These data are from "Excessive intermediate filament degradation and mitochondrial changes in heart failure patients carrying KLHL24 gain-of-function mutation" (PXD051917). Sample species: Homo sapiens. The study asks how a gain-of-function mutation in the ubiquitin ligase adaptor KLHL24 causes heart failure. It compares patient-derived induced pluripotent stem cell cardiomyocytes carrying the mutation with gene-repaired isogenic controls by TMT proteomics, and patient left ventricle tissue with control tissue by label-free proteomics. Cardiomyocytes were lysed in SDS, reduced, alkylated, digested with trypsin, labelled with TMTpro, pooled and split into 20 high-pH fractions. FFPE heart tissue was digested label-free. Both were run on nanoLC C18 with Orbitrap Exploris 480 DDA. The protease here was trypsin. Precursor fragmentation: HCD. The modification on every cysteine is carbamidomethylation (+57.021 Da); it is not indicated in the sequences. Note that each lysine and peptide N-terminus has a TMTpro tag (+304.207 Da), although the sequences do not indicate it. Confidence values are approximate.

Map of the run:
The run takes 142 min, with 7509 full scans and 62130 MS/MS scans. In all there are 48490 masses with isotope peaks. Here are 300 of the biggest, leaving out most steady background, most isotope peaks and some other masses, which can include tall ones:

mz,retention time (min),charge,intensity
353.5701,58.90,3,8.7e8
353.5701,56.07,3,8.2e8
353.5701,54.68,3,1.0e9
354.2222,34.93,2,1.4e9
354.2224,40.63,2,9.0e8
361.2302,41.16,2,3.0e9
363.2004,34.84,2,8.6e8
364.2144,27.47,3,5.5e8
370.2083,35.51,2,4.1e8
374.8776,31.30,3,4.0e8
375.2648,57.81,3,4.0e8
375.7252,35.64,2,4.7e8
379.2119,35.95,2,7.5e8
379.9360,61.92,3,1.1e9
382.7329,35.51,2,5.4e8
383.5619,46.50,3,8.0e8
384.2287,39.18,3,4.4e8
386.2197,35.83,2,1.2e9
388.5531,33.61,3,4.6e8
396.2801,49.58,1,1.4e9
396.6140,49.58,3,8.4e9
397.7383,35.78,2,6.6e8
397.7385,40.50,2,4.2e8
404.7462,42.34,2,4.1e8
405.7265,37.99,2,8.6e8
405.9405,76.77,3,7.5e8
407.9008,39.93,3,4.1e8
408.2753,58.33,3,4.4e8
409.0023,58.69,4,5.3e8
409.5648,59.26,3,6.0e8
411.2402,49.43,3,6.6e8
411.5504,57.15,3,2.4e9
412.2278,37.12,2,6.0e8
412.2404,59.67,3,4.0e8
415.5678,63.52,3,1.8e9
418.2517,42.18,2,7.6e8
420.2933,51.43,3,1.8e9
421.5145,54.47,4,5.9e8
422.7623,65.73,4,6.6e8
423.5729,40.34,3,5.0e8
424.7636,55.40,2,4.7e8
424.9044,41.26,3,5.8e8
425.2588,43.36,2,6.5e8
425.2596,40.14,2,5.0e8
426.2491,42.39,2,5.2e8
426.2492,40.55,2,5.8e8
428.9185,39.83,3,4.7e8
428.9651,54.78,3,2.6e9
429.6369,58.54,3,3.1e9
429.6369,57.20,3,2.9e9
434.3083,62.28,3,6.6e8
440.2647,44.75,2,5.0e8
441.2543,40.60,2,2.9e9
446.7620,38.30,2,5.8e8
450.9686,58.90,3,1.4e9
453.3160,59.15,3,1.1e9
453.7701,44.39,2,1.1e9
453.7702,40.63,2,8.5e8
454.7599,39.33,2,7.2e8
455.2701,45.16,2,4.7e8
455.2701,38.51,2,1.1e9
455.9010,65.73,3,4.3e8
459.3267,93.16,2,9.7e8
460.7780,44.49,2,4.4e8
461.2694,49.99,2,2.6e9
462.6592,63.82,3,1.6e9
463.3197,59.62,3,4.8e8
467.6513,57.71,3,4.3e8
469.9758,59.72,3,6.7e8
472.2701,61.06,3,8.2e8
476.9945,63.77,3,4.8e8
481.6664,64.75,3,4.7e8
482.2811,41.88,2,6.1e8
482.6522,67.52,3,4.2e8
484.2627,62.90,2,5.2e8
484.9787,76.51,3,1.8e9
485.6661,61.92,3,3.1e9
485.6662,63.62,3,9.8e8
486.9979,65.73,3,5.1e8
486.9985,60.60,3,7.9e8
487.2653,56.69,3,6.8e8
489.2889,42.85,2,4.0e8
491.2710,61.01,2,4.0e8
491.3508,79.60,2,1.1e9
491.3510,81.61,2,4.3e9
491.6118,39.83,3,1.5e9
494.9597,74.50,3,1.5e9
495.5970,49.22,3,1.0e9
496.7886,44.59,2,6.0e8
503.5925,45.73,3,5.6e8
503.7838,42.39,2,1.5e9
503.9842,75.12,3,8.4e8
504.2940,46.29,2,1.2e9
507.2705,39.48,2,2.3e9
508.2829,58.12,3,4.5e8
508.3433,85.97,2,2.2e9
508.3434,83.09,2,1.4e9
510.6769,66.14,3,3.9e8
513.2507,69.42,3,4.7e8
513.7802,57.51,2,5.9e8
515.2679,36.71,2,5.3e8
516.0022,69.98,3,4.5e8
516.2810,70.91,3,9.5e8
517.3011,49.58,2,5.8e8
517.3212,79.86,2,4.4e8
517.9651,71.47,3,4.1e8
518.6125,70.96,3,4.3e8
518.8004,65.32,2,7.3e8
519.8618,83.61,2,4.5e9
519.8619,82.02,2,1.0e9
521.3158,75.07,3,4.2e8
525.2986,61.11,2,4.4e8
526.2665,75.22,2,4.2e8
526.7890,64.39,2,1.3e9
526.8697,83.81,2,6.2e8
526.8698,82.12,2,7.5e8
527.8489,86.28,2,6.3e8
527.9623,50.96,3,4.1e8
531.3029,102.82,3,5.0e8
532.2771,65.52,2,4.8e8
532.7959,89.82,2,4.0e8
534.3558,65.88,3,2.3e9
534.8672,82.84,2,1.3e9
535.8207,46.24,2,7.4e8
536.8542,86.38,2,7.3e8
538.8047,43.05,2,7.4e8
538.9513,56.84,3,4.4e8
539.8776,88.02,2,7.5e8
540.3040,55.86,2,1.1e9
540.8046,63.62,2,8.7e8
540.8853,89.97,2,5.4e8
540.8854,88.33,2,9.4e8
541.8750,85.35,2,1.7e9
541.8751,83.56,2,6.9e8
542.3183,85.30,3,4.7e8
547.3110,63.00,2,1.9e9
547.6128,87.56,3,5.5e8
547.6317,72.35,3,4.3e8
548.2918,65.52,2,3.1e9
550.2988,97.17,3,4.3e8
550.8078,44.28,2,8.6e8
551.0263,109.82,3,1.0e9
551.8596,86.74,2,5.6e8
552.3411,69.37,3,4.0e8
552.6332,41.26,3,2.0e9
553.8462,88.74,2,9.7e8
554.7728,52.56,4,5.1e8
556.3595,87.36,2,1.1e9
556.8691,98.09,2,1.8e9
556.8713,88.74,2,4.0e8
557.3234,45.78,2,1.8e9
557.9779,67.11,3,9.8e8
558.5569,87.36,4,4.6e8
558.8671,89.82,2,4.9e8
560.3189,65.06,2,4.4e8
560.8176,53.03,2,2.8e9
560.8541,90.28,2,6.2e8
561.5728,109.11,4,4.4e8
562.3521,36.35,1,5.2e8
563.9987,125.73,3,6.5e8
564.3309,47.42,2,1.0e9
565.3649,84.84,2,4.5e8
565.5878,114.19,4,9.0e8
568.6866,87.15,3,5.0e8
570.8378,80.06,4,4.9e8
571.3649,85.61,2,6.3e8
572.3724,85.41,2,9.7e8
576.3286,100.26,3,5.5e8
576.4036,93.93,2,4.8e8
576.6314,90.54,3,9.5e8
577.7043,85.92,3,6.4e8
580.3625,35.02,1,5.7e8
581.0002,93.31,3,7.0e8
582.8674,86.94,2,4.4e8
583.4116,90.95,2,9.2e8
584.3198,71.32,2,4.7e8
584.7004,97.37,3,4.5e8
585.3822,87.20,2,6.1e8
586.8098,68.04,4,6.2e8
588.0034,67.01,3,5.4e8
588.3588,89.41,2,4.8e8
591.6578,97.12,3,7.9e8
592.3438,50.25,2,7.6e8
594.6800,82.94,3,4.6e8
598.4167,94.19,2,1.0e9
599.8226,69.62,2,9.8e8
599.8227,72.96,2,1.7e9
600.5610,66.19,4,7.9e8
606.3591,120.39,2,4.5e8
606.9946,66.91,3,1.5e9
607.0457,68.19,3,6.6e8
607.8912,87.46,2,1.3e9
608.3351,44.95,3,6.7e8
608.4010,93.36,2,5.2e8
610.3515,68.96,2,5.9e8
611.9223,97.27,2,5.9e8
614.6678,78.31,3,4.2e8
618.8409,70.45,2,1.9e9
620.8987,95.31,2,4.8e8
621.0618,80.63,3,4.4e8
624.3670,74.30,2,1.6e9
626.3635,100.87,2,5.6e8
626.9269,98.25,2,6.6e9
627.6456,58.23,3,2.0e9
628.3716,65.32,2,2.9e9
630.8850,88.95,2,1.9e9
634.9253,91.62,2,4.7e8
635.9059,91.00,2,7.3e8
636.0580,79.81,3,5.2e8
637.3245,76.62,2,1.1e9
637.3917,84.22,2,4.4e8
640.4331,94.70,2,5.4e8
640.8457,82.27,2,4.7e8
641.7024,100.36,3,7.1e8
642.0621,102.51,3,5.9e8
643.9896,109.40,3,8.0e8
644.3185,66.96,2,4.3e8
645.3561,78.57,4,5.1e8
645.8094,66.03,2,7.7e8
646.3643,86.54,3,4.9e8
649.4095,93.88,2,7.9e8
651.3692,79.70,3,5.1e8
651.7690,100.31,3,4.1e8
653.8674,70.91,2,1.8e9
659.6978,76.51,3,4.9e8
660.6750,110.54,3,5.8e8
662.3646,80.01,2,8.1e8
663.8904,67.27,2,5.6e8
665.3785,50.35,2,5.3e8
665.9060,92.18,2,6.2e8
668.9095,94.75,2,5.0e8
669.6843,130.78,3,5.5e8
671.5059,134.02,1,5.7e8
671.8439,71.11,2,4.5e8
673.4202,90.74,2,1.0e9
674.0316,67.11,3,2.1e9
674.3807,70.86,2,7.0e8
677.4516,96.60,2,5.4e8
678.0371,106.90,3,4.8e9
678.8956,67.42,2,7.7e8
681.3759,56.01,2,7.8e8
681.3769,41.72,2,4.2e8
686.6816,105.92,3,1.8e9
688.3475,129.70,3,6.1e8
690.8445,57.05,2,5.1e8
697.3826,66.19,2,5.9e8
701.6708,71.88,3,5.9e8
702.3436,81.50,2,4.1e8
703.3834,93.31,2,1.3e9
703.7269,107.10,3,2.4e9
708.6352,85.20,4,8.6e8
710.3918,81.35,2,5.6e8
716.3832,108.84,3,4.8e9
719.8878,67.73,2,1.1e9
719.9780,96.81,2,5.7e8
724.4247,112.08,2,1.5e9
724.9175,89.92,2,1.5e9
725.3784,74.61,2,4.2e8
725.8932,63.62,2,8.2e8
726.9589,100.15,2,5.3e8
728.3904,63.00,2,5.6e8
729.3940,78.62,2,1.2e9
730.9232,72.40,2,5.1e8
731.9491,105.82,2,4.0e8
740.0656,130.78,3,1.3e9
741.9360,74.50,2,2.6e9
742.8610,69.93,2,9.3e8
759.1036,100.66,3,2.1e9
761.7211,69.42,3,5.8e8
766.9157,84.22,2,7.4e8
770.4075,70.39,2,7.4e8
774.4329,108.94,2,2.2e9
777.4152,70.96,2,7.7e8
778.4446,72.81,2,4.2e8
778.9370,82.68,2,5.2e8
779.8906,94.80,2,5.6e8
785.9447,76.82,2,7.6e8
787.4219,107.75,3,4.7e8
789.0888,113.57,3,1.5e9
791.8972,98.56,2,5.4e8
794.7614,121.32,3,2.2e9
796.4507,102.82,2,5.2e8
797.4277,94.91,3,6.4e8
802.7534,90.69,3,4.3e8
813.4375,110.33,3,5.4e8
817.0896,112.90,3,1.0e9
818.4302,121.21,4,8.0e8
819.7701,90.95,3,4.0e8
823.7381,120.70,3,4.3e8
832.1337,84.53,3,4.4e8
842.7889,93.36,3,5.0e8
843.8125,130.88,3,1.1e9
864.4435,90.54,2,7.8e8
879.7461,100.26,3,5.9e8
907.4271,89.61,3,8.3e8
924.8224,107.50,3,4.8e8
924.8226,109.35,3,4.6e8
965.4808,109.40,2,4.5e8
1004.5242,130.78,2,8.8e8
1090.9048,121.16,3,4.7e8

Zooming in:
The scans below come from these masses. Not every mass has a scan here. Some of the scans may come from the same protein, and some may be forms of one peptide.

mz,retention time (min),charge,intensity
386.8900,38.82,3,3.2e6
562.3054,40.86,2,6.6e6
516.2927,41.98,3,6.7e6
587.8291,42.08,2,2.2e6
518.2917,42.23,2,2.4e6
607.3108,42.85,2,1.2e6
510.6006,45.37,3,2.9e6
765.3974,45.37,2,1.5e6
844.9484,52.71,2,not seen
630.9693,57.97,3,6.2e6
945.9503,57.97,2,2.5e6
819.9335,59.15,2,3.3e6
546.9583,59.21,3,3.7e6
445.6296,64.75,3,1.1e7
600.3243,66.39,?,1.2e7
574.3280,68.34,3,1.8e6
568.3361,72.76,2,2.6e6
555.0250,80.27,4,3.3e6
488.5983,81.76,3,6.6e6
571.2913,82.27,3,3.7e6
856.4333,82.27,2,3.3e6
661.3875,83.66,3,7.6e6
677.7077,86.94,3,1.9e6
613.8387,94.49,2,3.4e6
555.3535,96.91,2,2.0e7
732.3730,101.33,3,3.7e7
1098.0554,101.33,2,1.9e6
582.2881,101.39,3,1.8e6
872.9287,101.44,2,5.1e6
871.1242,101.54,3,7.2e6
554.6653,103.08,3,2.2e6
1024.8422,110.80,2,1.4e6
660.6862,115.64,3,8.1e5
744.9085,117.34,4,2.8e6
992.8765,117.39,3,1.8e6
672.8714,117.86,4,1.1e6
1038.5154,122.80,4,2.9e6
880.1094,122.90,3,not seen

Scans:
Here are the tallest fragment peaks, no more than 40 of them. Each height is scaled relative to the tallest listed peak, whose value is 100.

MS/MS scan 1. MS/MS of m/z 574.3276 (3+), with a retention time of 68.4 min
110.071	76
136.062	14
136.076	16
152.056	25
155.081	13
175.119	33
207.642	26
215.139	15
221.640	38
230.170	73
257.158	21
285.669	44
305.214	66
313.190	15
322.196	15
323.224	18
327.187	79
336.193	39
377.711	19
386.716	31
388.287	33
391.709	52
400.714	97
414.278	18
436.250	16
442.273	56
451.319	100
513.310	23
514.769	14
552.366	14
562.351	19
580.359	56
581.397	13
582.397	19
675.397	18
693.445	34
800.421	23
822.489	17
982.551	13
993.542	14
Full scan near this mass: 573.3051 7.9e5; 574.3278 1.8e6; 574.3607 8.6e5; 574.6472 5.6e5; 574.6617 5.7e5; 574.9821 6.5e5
Putative IDs:
1) HAGTEVELEK (confidence 99%)
From: E3 ubiquitin-protein ligase RBBP6 (RBBP6, Q7Z6E9)
What each peak is:
- 451.319: y1
- 400.714: b5++
- 327.187: b4-H2O++
- 110.071: imm(H)
- 305.214: cleaved tag
- 442.273: b1
- 580.359: y2
- 391.709: b5-H2O++
- 285.669: b3++
- 336.193: b4++
- 221.640: b1++
- 693.445: y3
- 513.310: b2
- 800.421: b5
- 257.158: b2++
- 562.351: y2-H2O
- 414.278: a1
- 822.489: y4
- 514.769: b7++

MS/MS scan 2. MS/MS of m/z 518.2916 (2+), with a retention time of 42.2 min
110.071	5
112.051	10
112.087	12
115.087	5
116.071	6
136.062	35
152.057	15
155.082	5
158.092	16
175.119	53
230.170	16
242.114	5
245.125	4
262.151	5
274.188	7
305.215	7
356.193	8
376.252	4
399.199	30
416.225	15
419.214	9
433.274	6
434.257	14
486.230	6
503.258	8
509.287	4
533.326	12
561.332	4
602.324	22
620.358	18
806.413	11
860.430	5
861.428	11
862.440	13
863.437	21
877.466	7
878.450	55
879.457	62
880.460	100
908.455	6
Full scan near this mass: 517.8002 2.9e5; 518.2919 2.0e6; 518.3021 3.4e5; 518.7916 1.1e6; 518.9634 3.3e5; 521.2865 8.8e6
Putative IDs:
1) EVSPGSR (confidence 80%)
From: Testis-expressed protein 264 (TEX264, Q9Y6I9) (or a close relative), if the peptide is right
What each peak is:
- 175.119: y1
- 399.199: y4-NH3
- 602.324: y6
- 620.358: b3
- 158.092: y1-NH3
- 416.225: y4
- 434.257: b1
- 112.087: imm(R-NH3)
- 533.326: b2
- 503.258: y5
- 305.215: cleaved tag
- 486.230: y5-NH3
- 242.114: internal-SPG
- 262.151: y2
- 245.125: y2-NH3
- 509.287: parent-H2O++

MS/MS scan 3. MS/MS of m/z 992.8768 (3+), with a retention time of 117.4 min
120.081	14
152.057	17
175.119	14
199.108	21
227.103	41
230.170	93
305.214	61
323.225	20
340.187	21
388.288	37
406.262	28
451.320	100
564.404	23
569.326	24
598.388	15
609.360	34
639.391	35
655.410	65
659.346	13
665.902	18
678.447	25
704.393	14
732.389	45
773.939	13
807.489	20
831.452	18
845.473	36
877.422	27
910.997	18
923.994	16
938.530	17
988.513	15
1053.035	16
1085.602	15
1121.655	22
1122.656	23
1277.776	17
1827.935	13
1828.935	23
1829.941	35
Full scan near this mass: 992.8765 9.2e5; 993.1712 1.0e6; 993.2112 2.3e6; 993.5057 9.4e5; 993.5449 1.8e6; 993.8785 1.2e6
Putative IDs:
1) TYYLKPSNMNAFMENLK (confidence 99%)
From: Protein NipSnap homolog 3B (NIPSNAP3B, Q9BS92)
What each peak is:
- 451.320: y1
- 305.214: cleaved tag
- 732.389: b3
- 845.473: b4
- 639.391: b5++
- 406.262: b1
- 678.447: y3
- 569.326: b2
- 564.404: y2
- 807.489: y4
- 910.997: b10++
- 1277.776: b5
- 938.530: y5
- 1085.602: y6
- 120.081: imm(F)
- 704.393: a3

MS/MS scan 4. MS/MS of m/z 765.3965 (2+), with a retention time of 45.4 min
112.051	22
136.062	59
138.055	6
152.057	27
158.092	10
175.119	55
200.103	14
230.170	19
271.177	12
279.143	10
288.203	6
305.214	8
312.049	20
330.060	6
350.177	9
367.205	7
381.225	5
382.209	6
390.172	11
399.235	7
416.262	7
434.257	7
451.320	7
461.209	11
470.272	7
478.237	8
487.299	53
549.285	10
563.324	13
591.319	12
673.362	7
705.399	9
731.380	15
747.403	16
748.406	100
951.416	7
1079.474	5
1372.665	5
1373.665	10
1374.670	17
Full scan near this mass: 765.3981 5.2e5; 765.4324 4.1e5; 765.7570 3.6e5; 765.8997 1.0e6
Putative IDs:
1) EDCQNQK (confidence 90%)
From: E3 ubiquitin-protein ligase UHRF2 (UHRF2, Q96PU4)
What each peak is:
- 549.285: b2
- 305.214: cleaved tag
- 451.320: y1
- 951.416: b5
- 434.257: b1
- 1079.474: b6

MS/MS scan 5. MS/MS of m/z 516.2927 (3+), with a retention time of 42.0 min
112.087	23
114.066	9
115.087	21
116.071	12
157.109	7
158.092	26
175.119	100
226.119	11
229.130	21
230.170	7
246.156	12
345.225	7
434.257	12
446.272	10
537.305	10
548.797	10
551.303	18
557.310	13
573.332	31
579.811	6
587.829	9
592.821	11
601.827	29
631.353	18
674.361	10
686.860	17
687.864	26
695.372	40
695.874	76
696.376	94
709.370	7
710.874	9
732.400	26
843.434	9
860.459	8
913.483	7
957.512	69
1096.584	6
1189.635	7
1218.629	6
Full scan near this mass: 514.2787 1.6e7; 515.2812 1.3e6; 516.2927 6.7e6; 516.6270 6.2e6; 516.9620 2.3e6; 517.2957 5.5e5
Putative IDs:
1) ERPQTNATVAR (confidence 99%)
From: R3H and coiled-coil domain-containing protein 1 (R3HCC1, Q9Y3T6)
What each peak is:
- 175.119: y1
- 957.512: y9
- 573.332: b2-NH3
- 601.827: b8++
- 158.092: y1-NH3
- 732.400: y7
- 112.087: imm(R-NH3)
- 229.130: y2-NH3
- 631.353: y6
- 551.303: b7++
- 557.310: y10++
- 434.257: b1
- 246.156: y2
- 226.119: internal-PQ
- 592.821: b8-H2O++
- 548.797: y10-NH3++
- 446.272: y4
- 843.434: y8-NH3
- 860.459: y8
- 345.225: y3
- 157.109: y1-H2O
- 1096.584: y10-NH3

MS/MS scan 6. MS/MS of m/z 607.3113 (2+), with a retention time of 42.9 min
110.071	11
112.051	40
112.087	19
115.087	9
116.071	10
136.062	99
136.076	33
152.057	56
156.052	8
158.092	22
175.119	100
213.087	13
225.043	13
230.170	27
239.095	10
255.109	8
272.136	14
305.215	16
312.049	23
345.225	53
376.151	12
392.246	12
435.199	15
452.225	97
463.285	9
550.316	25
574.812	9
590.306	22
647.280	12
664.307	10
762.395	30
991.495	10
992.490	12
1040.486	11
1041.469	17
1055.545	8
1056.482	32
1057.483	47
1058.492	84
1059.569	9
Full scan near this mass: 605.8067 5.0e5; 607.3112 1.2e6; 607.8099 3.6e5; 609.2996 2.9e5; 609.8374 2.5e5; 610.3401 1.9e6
Putative IDs:
1) SASPDYNR (confidence 99%)
From: E3 ubiquitin-protein ligase TRIP12 (TRIP12, Q14669)
What each peak is:
- 175.119: y1
- 452.225: y3
- 136.076: imm(Y)
- 762.395: b5
- 550.316: b3
- 158.092: y1-NH3
- 112.087: imm(R-NH3)
- 305.215: cleaved tag
- 435.199: y3-NH3
- 272.136: y2-NH3
- 392.246: b1
- 647.280: y5-NH3
- 376.151: internal-PDY
- 664.307: y5
- 463.285: b2

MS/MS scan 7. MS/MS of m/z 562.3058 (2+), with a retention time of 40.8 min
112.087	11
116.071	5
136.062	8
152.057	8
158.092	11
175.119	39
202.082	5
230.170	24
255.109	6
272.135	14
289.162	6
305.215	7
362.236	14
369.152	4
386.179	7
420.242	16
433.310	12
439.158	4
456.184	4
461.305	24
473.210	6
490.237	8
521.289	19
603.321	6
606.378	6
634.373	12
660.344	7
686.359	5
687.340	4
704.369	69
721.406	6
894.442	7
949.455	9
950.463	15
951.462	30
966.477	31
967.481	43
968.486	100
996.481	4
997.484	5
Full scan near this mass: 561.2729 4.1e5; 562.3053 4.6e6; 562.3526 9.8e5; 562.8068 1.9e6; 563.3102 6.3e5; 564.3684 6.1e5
Putative IDs:
1) DTISNNR (confidence 99%)
From: E3 ubiquitin-protein ligase TRIP12 (TRIP12, Q14669)
What each peak is:
- 704.369: y6
- 175.119: y1
- 521.289: b2
- 420.242: b1
- 272.135: y2-NH3
- 634.373: b3
- 112.087: imm(R-NH3)
- 158.092: y1-NH3
- 490.237: y4
- 386.179: y3-NH3
- 305.215: cleaved tag
- 721.406: b4
- 289.162: y2
- 603.321: y5
- 473.210: y4-NH3
- 606.378: a3
- 686.359: y6-H2O
- 687.340: y6-NH3

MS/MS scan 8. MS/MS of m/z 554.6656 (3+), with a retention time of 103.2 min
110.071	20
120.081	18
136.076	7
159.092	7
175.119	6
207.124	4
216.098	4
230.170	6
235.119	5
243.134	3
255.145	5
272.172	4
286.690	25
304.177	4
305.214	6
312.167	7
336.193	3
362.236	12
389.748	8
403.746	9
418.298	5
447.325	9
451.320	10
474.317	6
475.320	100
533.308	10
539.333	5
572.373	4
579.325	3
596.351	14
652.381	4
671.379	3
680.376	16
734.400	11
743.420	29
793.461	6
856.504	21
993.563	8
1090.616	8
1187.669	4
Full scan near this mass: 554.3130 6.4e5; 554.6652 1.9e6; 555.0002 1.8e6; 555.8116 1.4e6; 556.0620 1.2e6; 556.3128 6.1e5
Putative IDs:
1) GLPPHLFGPLGPR (confidence 99%)
From: E3 ubiquitin-protein ligase TRIP12 (TRIP12, Q14669)
What each peak is:
- 475.320: b2
- 743.420: y7
- 856.504: y8
- 110.071: imm(H)
- 120.081: imm(F)
- 596.351: y6
- 362.236: b1
- 403.746: b5++
- 447.325: a2
- 993.563: y9
- 1090.616: y10
- 312.167: y3-NH3
- 175.119: y1
- 305.214: cleaved tag
- 255.145: y2-NH3
- 539.333: y5
- 235.119: internal-PH
- 207.124: internal-PH-CO
- 272.172: y2
- 572.373: b3
- 1187.669: y11
- 579.325: y6-NH3

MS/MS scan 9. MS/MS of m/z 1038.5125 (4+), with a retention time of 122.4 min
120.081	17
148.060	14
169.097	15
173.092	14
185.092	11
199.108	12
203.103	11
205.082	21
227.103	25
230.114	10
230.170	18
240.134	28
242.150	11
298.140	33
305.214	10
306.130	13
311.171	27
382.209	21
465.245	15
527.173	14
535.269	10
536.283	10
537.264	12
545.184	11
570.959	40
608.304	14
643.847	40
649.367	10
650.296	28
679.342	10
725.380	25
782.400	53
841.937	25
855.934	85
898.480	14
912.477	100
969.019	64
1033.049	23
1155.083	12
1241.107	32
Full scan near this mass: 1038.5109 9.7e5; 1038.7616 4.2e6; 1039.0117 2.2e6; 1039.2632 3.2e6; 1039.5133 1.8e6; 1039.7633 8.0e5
Putative IDs:
1) DDDFGKYNFLLQEDGDLAGATPEAPAAAATATTGE (confidence 90%)
From: Zinc finger CCCH domain-containing protein 7B (ZC3H7B, Q9UGR2)
What each peak is:
- 912.477: b10++
- 855.934: b9++
- 969.019: b11++
- 782.400: b8++
- 643.847: b6++
- 298.140: internal-PEA
- 1241.107: b16++
- 650.296: b3
- 240.134: internal-APA
- 311.171: internal-APAA
- 227.103: internal-PE
- 725.380: b7++
- 1033.049: b12++
- 382.209: internal-PAAAA
- 205.082: y2
- 120.081: imm(F)
- 169.097: internal-AP
- 148.060: y1
- 173.092: internal-AT
- 306.130: y3
- 199.108: internal-TP
- 537.264: internal-PEAPAA
- 1155.083: b14++
- 242.150: internal-LQ
- 185.092: internal-TT-H2O
- 203.103: internal-TT
- 535.269: b2
- 230.114: internal-GAT
- 305.214: cleaved tag

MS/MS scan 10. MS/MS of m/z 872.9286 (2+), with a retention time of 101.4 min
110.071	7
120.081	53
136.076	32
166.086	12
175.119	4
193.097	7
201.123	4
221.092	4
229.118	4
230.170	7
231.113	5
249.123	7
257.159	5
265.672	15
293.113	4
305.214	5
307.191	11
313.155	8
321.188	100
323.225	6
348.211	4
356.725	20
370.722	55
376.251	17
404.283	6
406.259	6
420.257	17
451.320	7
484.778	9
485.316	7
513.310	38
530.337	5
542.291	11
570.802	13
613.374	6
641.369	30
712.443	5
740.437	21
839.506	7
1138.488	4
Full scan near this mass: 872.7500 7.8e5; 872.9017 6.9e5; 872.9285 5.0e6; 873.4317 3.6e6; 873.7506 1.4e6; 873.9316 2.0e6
Putative IDs:
1) AHQVVEDGYEFF (confidence 99%)
From: Serine/threonine-protein phosphatase PP1-gamma catalytic subunit (PPP1CC, P36873) (or a close relative)
What each peak is:
- 120.081: imm(F)
- 513.310: b2
- 136.076: imm(Y)
- 641.369: b3
- 740.437: b4
- 376.251: b1
- 570.802: b8++
- 166.086: y1
- 542.291: b7++
- 484.778: b6++
- 313.155: y2
- 839.506: b5
- 110.071: imm(H)
- 193.097: internal-GY-CO
- 485.316: a2
- 613.374: a3
- 712.443: a4
- 305.214: cleaved tag
- 293.113: internal-YE
- 229.118: internal-VE
- 221.092: internal-GY
- 201.123: internal-VE-CO

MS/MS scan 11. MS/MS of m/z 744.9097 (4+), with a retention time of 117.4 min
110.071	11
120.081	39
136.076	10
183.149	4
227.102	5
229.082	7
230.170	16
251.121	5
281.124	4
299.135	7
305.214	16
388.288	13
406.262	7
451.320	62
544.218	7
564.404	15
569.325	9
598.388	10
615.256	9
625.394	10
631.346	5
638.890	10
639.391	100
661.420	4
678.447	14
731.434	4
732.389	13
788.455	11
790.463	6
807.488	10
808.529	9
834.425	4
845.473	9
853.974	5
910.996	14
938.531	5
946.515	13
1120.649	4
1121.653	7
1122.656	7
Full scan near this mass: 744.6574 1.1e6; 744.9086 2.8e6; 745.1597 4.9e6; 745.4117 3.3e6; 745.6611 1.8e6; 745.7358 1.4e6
The same neutral mass as scan 3, in a different charge state and at about the same time. The peaks in common include scan 3's b4, b5++, b10++, y1, y2, y3, y4 and y5.
Putative IDs:
1) TYYLKPSNMNAFMENLK (confidence 99%)
From: Protein NipSnap homolog 3B (NIPSNAP3B, Q9BS92)
What each peak is:
- 639.391: b5++
- 451.320: y1
- 120.081: imm(F)
- 305.214: cleaved tag
- 564.404: y2
- 678.447: y3
- 910.996: b10++
- 732.389: b3
- 946.515: b11++
- 788.455: b8++
- 807.488: y4
- 136.076: imm(Y)
- 845.473: b4
- 615.256: internal-PSNMNA
- 569.325: b2
- 406.262: b1
- 299.135: internal-PSN
- 544.218: internal-PSNMN
- 790.463: y4-NH3
- 938.531: y5
- 853.974: b9++
- 281.124: internal-PSN-H2O
- 731.434: b7++
- 661.420: y3-NH3

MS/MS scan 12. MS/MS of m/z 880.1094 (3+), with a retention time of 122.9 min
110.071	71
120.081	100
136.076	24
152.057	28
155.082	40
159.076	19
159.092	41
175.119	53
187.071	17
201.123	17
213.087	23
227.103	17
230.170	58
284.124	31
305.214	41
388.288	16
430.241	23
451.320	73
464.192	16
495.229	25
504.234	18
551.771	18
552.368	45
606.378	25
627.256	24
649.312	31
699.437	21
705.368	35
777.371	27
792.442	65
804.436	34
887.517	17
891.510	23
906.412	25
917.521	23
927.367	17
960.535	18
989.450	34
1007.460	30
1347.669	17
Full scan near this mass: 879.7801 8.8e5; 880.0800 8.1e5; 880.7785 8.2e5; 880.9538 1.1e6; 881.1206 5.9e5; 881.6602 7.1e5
Putative IDs:
1) DNDQETIAVDEWIVFQSPAR with an M+1 precursor (confidence 99%)
From: ATP-dependent DNA/RNA helicase DHX36 (DHX36, Q9H2U1)
What each peak is:
- 120.081: imm(F)
- 175.119: y1
- 305.214: cleaved tag
- 159.092: imm(W)
- 705.368: y6
- 989.450: b6-H2O
- 804.436: y7
- 649.312: b3
- 1007.460: b6
- 777.371: b4
- 906.412: b5
- 917.521: y8
- 430.241: y4
- 1347.669: y11

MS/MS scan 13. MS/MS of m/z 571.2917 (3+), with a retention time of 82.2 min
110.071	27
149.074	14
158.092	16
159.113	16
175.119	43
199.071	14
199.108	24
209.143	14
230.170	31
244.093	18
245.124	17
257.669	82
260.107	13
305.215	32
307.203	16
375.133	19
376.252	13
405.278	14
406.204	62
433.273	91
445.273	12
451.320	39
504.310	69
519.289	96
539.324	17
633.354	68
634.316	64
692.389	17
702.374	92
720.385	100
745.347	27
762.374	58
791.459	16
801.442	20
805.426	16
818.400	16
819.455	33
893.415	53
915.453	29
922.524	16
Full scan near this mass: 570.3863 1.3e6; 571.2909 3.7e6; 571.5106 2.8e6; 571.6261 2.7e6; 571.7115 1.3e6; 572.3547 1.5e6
Putative IDs:
1) QAESVMQDLGSSR (confidence 99%)
From: E3 ubiquitin-protein ligase TRIP12 (TRIP12, Q14669)
What each peak is:
- 720.385: b4
- 519.289: y5
- 702.374: b4-H2O
- 433.273: b1
- 504.310: b2
- 633.354: b3
- 634.316: y6
- 406.204: y4
- 762.374: y7
- 893.415: y8
- 175.119: y1
- 819.455: b5
- 305.215: cleaved tag
- 745.347: y7-NH3
- 801.442: b5-H2O
- 375.133: internal-MQD
- 244.093: internal-QD
- 692.389: a4
- 245.124: y2-NH3
- 791.459: a5
- 158.092: y1-NH3
- 405.278: a1
- 260.107: internal-MQ

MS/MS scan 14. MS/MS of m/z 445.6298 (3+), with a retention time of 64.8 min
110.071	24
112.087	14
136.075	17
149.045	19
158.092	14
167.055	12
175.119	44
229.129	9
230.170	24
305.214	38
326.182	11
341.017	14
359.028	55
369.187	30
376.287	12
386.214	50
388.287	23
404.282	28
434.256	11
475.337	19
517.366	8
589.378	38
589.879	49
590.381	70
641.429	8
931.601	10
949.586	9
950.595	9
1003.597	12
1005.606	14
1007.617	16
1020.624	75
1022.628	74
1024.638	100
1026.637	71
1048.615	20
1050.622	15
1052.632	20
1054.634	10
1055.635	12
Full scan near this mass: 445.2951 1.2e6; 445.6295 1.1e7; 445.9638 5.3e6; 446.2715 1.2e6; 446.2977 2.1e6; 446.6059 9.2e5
Putative IDs:
1) VLKPGGR (confidence 95%)
From: 2-methoxy-6-polyprenyl-1,4-benzoquinol methylase, mitochondrial (COQ5, Q5HYK3)
What each peak is:
- 386.214: y4
- 175.119: y1
- 305.214: cleaved tag
- 369.187: y4-NH3
- 404.282: b1
- 475.337: b3++
- 112.087: imm(R-NH3)
- 158.092: y1-NH3
- 376.287: a1
- 931.601: y6
- 517.366: b2

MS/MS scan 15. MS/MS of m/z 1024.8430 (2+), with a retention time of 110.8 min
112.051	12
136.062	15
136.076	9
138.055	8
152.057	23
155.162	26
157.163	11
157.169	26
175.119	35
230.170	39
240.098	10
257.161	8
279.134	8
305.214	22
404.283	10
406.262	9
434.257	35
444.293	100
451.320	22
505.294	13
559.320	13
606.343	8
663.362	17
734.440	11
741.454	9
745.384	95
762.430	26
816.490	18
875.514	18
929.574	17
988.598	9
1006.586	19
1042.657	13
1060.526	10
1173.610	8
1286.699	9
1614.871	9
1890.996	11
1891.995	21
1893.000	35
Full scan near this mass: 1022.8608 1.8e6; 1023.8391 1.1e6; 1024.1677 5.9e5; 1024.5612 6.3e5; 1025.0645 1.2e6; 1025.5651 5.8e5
Putative IDs: no confident match

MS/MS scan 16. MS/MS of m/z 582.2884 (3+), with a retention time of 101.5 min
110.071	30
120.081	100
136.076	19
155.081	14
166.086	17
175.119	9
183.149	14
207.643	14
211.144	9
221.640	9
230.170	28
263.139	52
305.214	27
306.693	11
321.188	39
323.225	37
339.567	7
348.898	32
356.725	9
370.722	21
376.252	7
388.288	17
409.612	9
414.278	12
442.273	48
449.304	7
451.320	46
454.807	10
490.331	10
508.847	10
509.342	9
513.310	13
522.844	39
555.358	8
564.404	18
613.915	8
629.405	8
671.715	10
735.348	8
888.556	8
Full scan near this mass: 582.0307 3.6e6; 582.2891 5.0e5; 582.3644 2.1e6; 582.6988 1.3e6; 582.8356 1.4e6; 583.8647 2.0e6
Same neutral mass as scan 10, in a different charge state and at about the same time. Recurring here: that scan's b1, b2 and y1.
Putative IDs:
1) AHQVVEDGYEFF (confidence 60%)
From: Serine/threonine-protein phosphatase PP1-gamma catalytic subunit (PPP1CC, P36873) (or a close relative), if the peptide is right
What each peak is:
- 120.081: imm(F)
- 321.188: b3++
- 110.071: imm(H)
- 305.214: cleaved tag
- 370.722: b4++
- 136.076: imm(Y)
- 166.086: y1
- 513.310: b2
- 376.252: b1

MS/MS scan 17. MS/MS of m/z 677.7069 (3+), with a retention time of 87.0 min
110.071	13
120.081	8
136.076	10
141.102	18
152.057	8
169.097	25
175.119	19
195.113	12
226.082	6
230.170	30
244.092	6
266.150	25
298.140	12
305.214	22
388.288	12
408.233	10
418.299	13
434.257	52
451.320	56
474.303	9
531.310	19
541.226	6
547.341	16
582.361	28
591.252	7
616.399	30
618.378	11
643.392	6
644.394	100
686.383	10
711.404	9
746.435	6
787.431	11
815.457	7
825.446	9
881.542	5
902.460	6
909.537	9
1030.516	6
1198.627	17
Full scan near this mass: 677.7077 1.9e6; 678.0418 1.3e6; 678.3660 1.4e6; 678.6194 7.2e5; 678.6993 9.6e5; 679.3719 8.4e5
Putative IDs:
1) EPLPPAPAENEMK (confidence 99%)
From: Rho guanine nucleotide exchange factor 10 (ARHGEF10, O15013)
What each peak is:
- 644.394: b3
- 451.320: y1
- 434.257: b1
- 616.399: a3
- 582.361: y2
- 266.150: internal-PPA
- 169.097: internal-PA
- 305.214: cleaved tag
- 531.310: b2
- 141.102: internal-PA-CO
- 298.140: internal-PAE
- 195.113: internal-PP
- 909.537: b6
- 825.446: y4
- 711.404: y3
- 244.092: internal-EN
- 541.226: internal-PAENE
- 226.082: internal-EN-H2O
- 881.542: a6

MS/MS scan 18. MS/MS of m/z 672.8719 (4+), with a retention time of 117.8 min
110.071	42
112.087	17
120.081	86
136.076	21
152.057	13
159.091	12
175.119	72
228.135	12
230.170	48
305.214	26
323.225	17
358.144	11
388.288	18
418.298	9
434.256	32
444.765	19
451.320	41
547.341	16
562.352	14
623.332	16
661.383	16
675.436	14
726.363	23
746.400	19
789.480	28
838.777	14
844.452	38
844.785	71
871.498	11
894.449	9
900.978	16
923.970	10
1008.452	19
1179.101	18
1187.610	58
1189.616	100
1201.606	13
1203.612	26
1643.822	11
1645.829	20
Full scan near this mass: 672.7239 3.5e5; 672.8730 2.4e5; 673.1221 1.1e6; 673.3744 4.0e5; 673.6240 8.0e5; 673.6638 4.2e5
Putative IDs:
1) ELNARPMEVFMCSVLKR (confidence 90%)
From: Small COPII coat GTPase SAR1A (SAR1A, Q9NR31)
What each peak is:
- 120.081: imm(F)
- 175.119: y1
- 434.256: b1
- 305.214: cleaved tag
- 746.400: b10++
- 444.765: b5++
- 112.087: imm(R-NH3)
- 547.341: b2
- 900.978: y12++
- 661.383: b3
- 623.332: b8++
- 871.498: b5-NH3
- 358.144: internal-PME

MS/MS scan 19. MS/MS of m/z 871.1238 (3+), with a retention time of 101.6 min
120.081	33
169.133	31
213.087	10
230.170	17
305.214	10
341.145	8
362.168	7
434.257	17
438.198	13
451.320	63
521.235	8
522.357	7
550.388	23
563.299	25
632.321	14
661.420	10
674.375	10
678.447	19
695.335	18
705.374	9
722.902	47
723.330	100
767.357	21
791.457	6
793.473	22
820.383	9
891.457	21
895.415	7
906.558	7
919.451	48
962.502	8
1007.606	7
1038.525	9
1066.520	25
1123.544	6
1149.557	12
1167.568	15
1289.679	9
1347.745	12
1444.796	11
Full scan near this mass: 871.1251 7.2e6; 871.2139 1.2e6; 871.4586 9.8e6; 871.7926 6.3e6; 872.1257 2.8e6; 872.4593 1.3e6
Putative IDs:
1) EECPVFTPPGGETLDQVK (confidence 99%)
From: Fructose-2,6-bisphosphatase TIGAR (TIGAR, Q9NQ88)
What each peak is:
- 723.330: b3
- 451.320: y1
- 919.451: b5
- 722.902: y11++
- 120.081: imm(F)
- 563.299: b2
- 1066.520: b6
- 550.388: y2
- 793.473: y4
- 891.457: a5
- 678.447: y3
- 695.335: a3
- 434.257: b1
- 1167.568: b7
- 438.198: internal-PPGGE
- 1347.745: y10
- 1149.557: b7-H2O
- 1444.796: y11
- 674.375: y10++
- 661.420: y3-NH3
- 305.214: cleaved tag
- 820.383: b4
- 1038.525: a6
- 341.145: internal-PGGE
- 906.558: y5
- 1007.606: y6

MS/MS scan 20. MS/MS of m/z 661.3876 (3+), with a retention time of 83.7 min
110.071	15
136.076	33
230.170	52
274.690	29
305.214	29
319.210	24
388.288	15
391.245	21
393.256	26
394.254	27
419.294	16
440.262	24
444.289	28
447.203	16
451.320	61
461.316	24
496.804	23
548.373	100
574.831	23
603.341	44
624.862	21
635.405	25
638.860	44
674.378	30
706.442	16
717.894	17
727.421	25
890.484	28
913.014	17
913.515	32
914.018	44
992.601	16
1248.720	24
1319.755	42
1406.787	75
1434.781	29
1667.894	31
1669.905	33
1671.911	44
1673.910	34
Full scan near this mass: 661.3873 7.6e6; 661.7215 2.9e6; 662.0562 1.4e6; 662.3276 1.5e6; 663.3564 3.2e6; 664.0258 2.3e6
Putative IDs:
1) RPWYIQGAASPK (confidence 99%)
From: Voltage-dependent calcium channel subunit alpha-2/delta-1 (CACNA2D1, P54289)
What each peak is:
- 548.373: y2
- 1406.787: y10-H2O
- 451.320: y1
- 638.860: b8++
- 603.341: b7++
- 136.076: imm(Y)
- 674.378: b9++
- 274.690: y2++
- 1434.781: b10
- 305.214: cleaved tag
- 890.484: b4-NH3
- 635.405: y3
- 727.421: b3-NH3
- 461.316: b1
- 574.831: b6++
- 717.894: b10++
- 447.203: internal-PWY
- 706.442: y4

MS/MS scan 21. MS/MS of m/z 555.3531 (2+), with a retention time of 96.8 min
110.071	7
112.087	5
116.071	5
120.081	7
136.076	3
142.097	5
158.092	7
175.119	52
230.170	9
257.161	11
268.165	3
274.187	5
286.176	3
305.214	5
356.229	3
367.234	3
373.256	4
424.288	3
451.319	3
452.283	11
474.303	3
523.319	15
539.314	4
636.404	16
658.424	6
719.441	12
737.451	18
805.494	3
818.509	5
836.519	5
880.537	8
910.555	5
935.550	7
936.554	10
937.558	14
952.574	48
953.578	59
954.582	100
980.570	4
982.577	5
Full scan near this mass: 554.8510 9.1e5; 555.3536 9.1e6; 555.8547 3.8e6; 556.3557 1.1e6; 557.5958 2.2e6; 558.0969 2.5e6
Putative IDs:
1) FALTVVR (confidence 99%)
From: Fructose-2,6-bisphosphatase TIGAR (TIGAR, Q9NQ88)
What each peak is:
- 175.119: y1
- 737.451: b4
- 636.404: b3
- 523.319: b2
- 719.441: b4-H2O
- 257.161: y2-NH3
- 452.283: b1
- 158.092: y1-NH3
- 120.081: imm(F)
- 658.424: y6
- 836.519: b5
- 818.509: b5-H2O
- 274.187: y2
- 305.214: cleaved tag
- 112.087: imm(R-NH3)
- 373.256: y3
- 474.303: y4
- 286.176: internal-ALT
- 424.288: a1
- 268.165: internal-ALT-H2O
- 356.229: y3-NH3

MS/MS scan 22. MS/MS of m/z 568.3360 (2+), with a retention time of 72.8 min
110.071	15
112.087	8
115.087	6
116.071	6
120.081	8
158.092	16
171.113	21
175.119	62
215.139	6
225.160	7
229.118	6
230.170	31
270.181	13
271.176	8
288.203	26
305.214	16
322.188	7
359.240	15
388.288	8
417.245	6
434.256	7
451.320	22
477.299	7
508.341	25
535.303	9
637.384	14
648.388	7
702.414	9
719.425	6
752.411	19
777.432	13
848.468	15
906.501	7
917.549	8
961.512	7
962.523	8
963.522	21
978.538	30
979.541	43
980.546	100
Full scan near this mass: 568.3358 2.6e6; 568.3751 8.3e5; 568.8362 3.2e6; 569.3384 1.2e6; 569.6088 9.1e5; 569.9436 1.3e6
Putative IDs:
1) ETIEALR (confidence 85%)
2) ATIEELR (confidence 10%)
What each peak is (first sequence):
- 175.119: y1
- 288.203: y2
- 305.214: cleaved tag
- 158.092: y1-NH3
- 359.240: y3
- 848.468: b5
- 777.432: b4
- 702.414: y6
- 535.303: b2
- 271.176: y2-NH3
- 112.087: imm(R-NH3)
- 434.256: b1
- 648.388: b3

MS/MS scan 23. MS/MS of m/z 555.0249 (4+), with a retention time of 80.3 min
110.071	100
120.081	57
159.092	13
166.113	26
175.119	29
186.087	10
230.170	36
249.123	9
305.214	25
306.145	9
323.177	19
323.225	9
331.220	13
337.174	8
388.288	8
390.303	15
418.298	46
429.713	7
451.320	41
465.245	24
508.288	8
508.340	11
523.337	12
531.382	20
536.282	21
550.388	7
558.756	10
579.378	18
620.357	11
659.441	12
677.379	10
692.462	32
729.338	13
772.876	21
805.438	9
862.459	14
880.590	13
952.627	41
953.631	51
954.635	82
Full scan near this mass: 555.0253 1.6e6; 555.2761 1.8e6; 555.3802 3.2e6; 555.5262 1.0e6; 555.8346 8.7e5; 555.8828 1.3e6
Putative IDs:
1) CAHGQEELNEWLDRR (confidence 99%)
From: Zinc finger CCCH domain-containing protein 7B (ZC3H7B, Q9UGR2)
What each peak is:
- 110.071: imm(H)
- 175.119: y1
- 166.113: y2++
- 305.214: cleaved tag
- 465.245: b1
- 536.282: b2
- 772.876: y12++
- 331.220: y2
- 159.092: imm(W)
- 558.756: b7++
- 508.288: a2
- 337.174: b3++
- 429.713: b5++

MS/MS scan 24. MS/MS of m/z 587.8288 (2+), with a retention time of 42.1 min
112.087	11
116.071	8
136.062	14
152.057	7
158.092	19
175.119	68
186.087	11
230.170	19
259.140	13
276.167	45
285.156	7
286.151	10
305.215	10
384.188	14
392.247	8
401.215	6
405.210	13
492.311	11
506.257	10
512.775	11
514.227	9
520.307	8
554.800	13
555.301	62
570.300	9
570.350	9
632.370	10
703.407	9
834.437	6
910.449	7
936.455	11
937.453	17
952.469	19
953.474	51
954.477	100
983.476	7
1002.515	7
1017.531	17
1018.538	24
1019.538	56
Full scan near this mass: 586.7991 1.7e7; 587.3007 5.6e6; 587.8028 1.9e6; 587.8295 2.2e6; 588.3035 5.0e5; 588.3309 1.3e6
Putative IDs:
1) AGGAAAAPER (confidence 90%)
From: Protein mono-ADP-ribosyltransferase PARP12 (PARP12, Q9H0J9)
What each peak is:
- 175.119: y1
- 158.092: y1-NH3
- 384.188: y3-NH3
- 112.087: imm(R-NH3)
- 305.215: cleaved tag
- 286.151: y2-H2O
- 632.370: b5
- 703.407: b6
- 401.215: y3

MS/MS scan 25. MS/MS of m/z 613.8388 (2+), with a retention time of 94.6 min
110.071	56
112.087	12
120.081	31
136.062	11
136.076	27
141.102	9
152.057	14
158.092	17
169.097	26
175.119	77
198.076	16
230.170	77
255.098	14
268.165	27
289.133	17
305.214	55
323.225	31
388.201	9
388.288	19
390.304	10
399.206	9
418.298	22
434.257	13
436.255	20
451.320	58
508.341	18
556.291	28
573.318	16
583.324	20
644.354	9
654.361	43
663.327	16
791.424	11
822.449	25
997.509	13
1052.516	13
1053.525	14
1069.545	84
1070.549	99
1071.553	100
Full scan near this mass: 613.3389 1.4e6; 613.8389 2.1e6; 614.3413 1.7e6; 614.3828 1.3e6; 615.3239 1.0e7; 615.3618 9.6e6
Putative IDs:
1) MFAPAVMR (confidence 99%)
From: Cytochrome c oxidase assembly protein COX16 homolog, mitochondrial (COX16, Q9P0S2)
What each peak is:
- 175.119: y1
- 305.214: cleaved tag
- 654.361: b3
- 120.081: imm(F)
- 556.291: y5-NH3
- 268.165: internal-PAV
- 822.449: b5
- 436.255: b1
- 583.324: b2
- 289.133: y2-NH3
- 158.092: y1-NH3
- 573.318: y5
- 112.087: imm(R-NH3)
- 791.424: y7
- 644.354: y6
- 388.201: y3-NH3
- 399.206: internal-PAVM

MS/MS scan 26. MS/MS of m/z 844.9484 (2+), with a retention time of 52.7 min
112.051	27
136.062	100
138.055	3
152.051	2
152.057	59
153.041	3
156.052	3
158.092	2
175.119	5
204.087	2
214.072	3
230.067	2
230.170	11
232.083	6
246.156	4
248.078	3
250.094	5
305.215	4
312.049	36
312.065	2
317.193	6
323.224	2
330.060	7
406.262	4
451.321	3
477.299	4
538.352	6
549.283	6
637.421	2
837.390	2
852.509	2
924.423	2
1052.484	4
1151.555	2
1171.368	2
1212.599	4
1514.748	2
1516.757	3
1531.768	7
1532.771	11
Putative IDs:
1) EDSSNSQVSK (confidence 90%)
From: EF-hand calcium-binding domain-containing protein 14 (EFCAB14, O75071)
What each peak is:
- 538.352: y2
- 549.283: b2
- 305.215: cleaved tag
- 406.262: a1
- 1052.484: b7
- 451.321: y1
- 924.423: b6
- 837.390: b5
- 1151.555: b8
- 637.421: y3
- 852.509: y5

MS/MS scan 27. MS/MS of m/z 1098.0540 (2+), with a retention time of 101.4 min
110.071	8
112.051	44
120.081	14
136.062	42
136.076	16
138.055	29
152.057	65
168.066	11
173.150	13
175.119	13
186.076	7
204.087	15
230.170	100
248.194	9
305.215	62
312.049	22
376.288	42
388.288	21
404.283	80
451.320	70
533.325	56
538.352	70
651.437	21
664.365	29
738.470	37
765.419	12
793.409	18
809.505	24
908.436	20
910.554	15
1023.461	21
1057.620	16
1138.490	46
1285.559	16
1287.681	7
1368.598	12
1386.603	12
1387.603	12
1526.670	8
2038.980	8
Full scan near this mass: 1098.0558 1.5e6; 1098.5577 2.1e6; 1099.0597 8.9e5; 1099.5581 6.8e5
Putative IDs:
1) VEMEDDDFTASLSK (confidence 99%)
From: Voltage-dependent calcium channel subunit alpha-2/delta-1 (CACNA2D1, P54289)
What each peak is:
- 404.283: b1
- 451.320: y1
- 538.352: y2
- 305.215: cleaved tag
- 533.325: b2
- 1138.490: b7
- 376.288: a1
- 738.470: y4
- 664.365: b3
- 809.505: y5
- 1023.461: b6
- 651.437: y3
- 908.436: b5
- 793.409: b4
- 1285.559: b8
- 1057.620: y7
- 910.554: y6
- 120.081: imm(F)
- 1387.603: b9 isotope
- 1386.603: b9
- 1368.598: b9-H2O
- 1526.670: b11-H2O
- 1287.681: y9

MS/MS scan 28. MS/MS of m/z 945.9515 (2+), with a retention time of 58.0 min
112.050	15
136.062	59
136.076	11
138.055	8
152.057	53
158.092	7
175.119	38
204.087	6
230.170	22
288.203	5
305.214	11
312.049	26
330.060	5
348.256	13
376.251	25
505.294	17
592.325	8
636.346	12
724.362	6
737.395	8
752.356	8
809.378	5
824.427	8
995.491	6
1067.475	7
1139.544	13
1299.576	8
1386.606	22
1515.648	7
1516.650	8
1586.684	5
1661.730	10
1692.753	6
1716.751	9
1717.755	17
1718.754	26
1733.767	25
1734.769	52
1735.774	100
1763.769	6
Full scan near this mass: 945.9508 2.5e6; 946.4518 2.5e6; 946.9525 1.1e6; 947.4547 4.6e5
Putative IDs:
1) AESCGSGNSTGYQIR (confidence 99%)
From: ATP-dependent DNA/RNA helicase DHX36 (DHX36, Q9H2U1)
What each peak is:
- 175.119: y1
- 376.251: b1
- 1386.606: y13
- 505.294: b2
- 348.256: a1
- 1139.544: y11
- 636.346: y5
- 305.214: cleaved tag
- 136.076: imm(Y)
- 1516.650: y14 isotope
- 1299.576: y12
- 752.356: b4
- 824.427: y7
- 592.325: b3
- 737.395: y6
- 1515.648: y14
- 158.092: y1-NH3
- 1067.475: b8
- 995.491: y9
- 724.362: a4
- 809.378: b5
- 288.203: y2
- 1586.684: b13-NH3

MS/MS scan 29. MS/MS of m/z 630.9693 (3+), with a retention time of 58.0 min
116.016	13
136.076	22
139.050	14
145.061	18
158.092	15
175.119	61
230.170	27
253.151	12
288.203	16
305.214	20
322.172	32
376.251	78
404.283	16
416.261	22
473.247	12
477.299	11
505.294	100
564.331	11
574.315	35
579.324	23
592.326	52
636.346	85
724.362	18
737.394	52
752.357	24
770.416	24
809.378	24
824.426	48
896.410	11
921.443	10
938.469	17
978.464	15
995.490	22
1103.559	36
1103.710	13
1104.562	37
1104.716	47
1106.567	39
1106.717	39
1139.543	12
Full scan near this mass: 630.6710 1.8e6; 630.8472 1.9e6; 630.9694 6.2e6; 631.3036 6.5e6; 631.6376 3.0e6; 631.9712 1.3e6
Same neutral mass as scan 28, in a different charge state and at about the same time. The peaks in common include scan 28's b5, y1, y2, y5, y6, y7, y9 and y11.
Putative IDs:
1) AESCGSGNSTGYQIR (confidence 99%)
From: ATP-dependent DNA/RNA helicase DHX36 (DHX36, Q9H2U1)
What each peak is:
- 505.294: b2
- 636.346: y5
- 376.251: b1
- 175.119: y1
- 592.326: b3
- 737.394: y6
- 824.426: y7
- 574.315: b3-H2O
- 752.357: b4
- 809.378: b5
- 579.324: y4
- 136.076: imm(Y)
- 995.490: y9
- 416.261: y3
- 305.214: cleaved tag
- 724.362: a4
- 145.061: internal-GS
- 938.469: y8
- 288.203: y2
- 978.464: y9-NH3
- 158.092: y1-NH3
- 1139.543: y11
- 896.410: b6
- 477.299: a2
- 564.331: a3
- 921.443: y8-NH3

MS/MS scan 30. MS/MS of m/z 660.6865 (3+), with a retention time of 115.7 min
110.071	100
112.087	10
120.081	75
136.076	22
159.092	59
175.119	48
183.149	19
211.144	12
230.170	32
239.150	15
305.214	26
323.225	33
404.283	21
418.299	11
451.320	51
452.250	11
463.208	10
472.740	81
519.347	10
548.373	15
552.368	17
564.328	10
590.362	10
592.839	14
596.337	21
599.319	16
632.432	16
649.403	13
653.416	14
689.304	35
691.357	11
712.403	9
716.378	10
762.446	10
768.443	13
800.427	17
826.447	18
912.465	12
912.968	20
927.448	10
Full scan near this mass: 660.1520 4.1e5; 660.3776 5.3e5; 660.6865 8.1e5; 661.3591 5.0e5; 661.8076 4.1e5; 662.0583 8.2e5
Putative IDs:
1) VWALFDVRPECQR (confidence 99%)
From: E3 ubiquitin-protein ligase UHRF2 (UHRF2, Q96PU4)
What each peak is:
- 472.740: y7++
- 120.081: imm(F)
- 159.092: imm(W)
- 175.119: y1
- 689.304: y5
- 305.214: cleaved tag
- 404.283: b1
- 590.362: b2
- 112.087: imm(R-NH3)
- 927.448: y7-NH3
- 463.208: y3

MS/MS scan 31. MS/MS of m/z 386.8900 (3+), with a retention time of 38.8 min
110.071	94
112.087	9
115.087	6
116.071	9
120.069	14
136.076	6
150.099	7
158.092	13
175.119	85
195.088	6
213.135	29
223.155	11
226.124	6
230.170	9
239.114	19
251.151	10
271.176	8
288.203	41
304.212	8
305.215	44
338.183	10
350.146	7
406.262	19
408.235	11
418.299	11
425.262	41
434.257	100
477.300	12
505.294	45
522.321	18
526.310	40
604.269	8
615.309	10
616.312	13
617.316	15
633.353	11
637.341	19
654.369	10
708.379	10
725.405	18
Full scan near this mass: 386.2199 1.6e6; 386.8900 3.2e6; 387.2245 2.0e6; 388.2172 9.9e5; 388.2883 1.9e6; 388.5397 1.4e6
Putative IDs:
1) EAQTHIR (confidence 99%)
From: Dehydrogenase/reductase SDR family member 11 (DHRS11, Q6UWP2)
What each peak is:
- 434.257: b1
- 110.071: imm(H)
- 175.119: y1
- 505.294: b2
- 305.215: cleaved tag
- 288.203: y2
- 425.262: y3
- 526.310: y4
- 213.135: y3++
- 406.262: a1
- 239.114: internal-TH
- 637.341: y5-NH3
- 725.405: y6
- 158.092: y1-NH3
- 477.300: a2
- 633.353: b3
- 223.155: internal-HI-CO
- 408.235: y3-NH3
- 654.369: y5
- 708.379: y6-NH3
- 251.151: internal-HI
- 112.087: imm(R-NH3)
- 271.176: y2-NH3

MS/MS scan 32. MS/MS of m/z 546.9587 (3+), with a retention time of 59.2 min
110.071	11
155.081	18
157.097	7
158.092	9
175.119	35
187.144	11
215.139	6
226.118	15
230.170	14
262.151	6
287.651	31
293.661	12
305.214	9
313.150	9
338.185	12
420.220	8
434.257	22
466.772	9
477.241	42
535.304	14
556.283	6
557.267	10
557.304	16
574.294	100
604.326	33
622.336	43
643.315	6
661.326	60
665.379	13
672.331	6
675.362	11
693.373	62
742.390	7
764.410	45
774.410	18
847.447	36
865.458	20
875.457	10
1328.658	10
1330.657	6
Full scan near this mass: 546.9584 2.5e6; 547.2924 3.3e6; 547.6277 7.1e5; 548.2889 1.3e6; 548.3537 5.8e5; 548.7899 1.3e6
Putative IDs:
1) ETSAATLSPGASSR (confidence 99%)
From: Testis-expressed protein 264 (TEX264, Q9Y6I9)
What each peak is:
- 574.294: y6
- 693.373: b4
- 661.326: y7
- 764.410: b5
- 622.336: b3
- 477.241: y5
- 847.447: b6-H2O
- 175.119: y1
- 604.326: b3-H2O
- 287.651: y6++
- 434.257: b1
- 865.458: b6
- 155.081: internal-PG
- 774.410: y8
- 226.118: internal-PGA
- 535.304: b2
- 665.379: a4
- 187.144: internal-TL-CO
- 675.362: b4-H2O
- 875.457: y9
- 557.267: y6-NH3
- 305.214: cleaved tag
- 158.092: y1-NH3
- 313.150: internal-SPGA
- 420.220: y4
- 643.315: y7-H2O
- 215.139: internal-TL
- 262.151: y2
- 556.283: y6-H2O

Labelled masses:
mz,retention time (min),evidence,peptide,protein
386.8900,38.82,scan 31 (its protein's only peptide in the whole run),EAQTHIR,DHRS11 (rests on one peptide)
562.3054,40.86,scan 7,DTISNNR,TRIP12
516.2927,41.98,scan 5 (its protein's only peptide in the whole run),ERPQTNATVAR,R3HCC1 (rests on one peptide)
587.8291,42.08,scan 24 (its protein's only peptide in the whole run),AGGAAAAPER,PARP12 (rests on one peptide)
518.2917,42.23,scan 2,EVSPGSR (uncertain),"TEX264 (or a close relative), if the peptide is right"
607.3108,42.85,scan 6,SASPDYNR,TRIP12
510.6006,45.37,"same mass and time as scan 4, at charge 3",EDCQNQK,UHRF2
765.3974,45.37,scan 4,EDCQNQK,UHRF2
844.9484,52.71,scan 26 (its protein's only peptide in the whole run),EDSSNSQVSK,EFCAB14 (rests on one peptide)
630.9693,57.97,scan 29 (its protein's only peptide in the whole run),AESCGSGNSTGYQIR,DHX36 (rests on one peptide)
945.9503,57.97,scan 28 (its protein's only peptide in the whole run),AESCGSGNSTGYQIR,DHX36 (rests on one peptide)
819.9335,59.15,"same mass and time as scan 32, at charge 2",ETSAATLSPGASSR,TEX264
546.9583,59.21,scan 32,ETSAATLSPGASSR,TEX264
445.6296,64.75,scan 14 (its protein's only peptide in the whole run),VLKPGGR,COQ5 (rests on one peptide)
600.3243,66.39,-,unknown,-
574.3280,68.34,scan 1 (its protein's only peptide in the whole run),HAGTEVELEK,RBBP6 (rests on one peptide)
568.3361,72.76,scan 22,ETIEALR,-
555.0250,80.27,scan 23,CAHGQEELNEWLDRR,ZC3H7B
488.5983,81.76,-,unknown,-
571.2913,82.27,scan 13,QAESVMQDLGSSR,TRIP12
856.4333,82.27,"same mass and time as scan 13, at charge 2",QAESVMQDLGSSR,TRIP12
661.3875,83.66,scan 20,RPWYIQGAASPK,CACNA2D1
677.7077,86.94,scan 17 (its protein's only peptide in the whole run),EPLPPAPAENEMK,ARHGEF10 (rests on one peptide)
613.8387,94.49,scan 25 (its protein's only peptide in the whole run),MFAPAVMR,COX16 (rests on one peptide)
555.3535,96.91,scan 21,FALTVVR,TIGAR
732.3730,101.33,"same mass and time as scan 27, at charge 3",VEMEDDDFTASLSK,CACNA2D1
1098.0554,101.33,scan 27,VEMEDDDFTASLSK,CACNA2D1
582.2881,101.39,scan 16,AHQVVEDGYEFF (uncertain),"PPP1CC (or a close relative), if the peptide is right"
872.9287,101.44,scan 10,AHQVVEDGYEFF,PPP1CC (or a close relative)
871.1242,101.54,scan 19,EECPVFTPPGGETLDQVK,TIGAR
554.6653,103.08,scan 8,GLPPHLFGPLGPR,TRIP12
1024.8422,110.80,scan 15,unknown,-
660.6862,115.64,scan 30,VWALFDVRPECQR,UHRF2
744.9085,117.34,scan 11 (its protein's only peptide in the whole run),TYYLKPSNMNAFMENLK,NIPSNAP3B (rests on one peptide)
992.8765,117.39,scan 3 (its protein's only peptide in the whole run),TYYLKPSNMNAFMENLK,NIPSNAP3B (rests on one peptide)
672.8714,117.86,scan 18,ELNARPMEVFMCSVLKR,SAR1A
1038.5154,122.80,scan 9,DDDFGKYNFLLQEDGDLAGATPEAPAAAATATTGE,ZC3H7B
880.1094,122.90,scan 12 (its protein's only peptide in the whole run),DNDQETIAVDEWIVFQSPAR with an M+1 precursor,DHX36 (rests on one peptide)

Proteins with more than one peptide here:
- Scans 4 and 30: 2 peptides of E3 ubiquitin-protein ligase UHRF2 (UHRF2, Q96PU4). These scans cover residues 32-44 and 702-708 of its 802 residues.
- Scans 6, 7, 8 and 13: 4 peptides of E3 ubiquitin-protein ligase TRIP12 (TRIP12, Q14669). These scans cover residues 75-82, 410-422, 1080-1086 and 1601-1613 of its 1992 residues.
- Scans 9 and 23: 2 peptides of Zinc finger CCCH domain-containing protein 7B (ZC3H7B, Q9UGR2). These scans cover residues 909-923 and 943-977 of its 977 residues.
- Scans 12, 28 and 29: 2 peptides of ATP-dependent DNA/RNA helicase DHX36 (DHX36, Q9H2U1). These scans cover residues 281-295 and 922-941 of its 1008 residues.
- Scans 19 and 21: 2 peptides of Fructose-2,6-bisphosphatase TIGAR (TIGAR, Q9NQ88). These scans cover residues 4-10 and 112-129 of its 270 residues.
- Scans 20 and 27: 2 peptides of Voltage-dependent calcium channel subunit alpha-2/delta-1 (CACNA2D1, P54289). These scans cover residues 241-252 and 958-971 of its 1103 residues.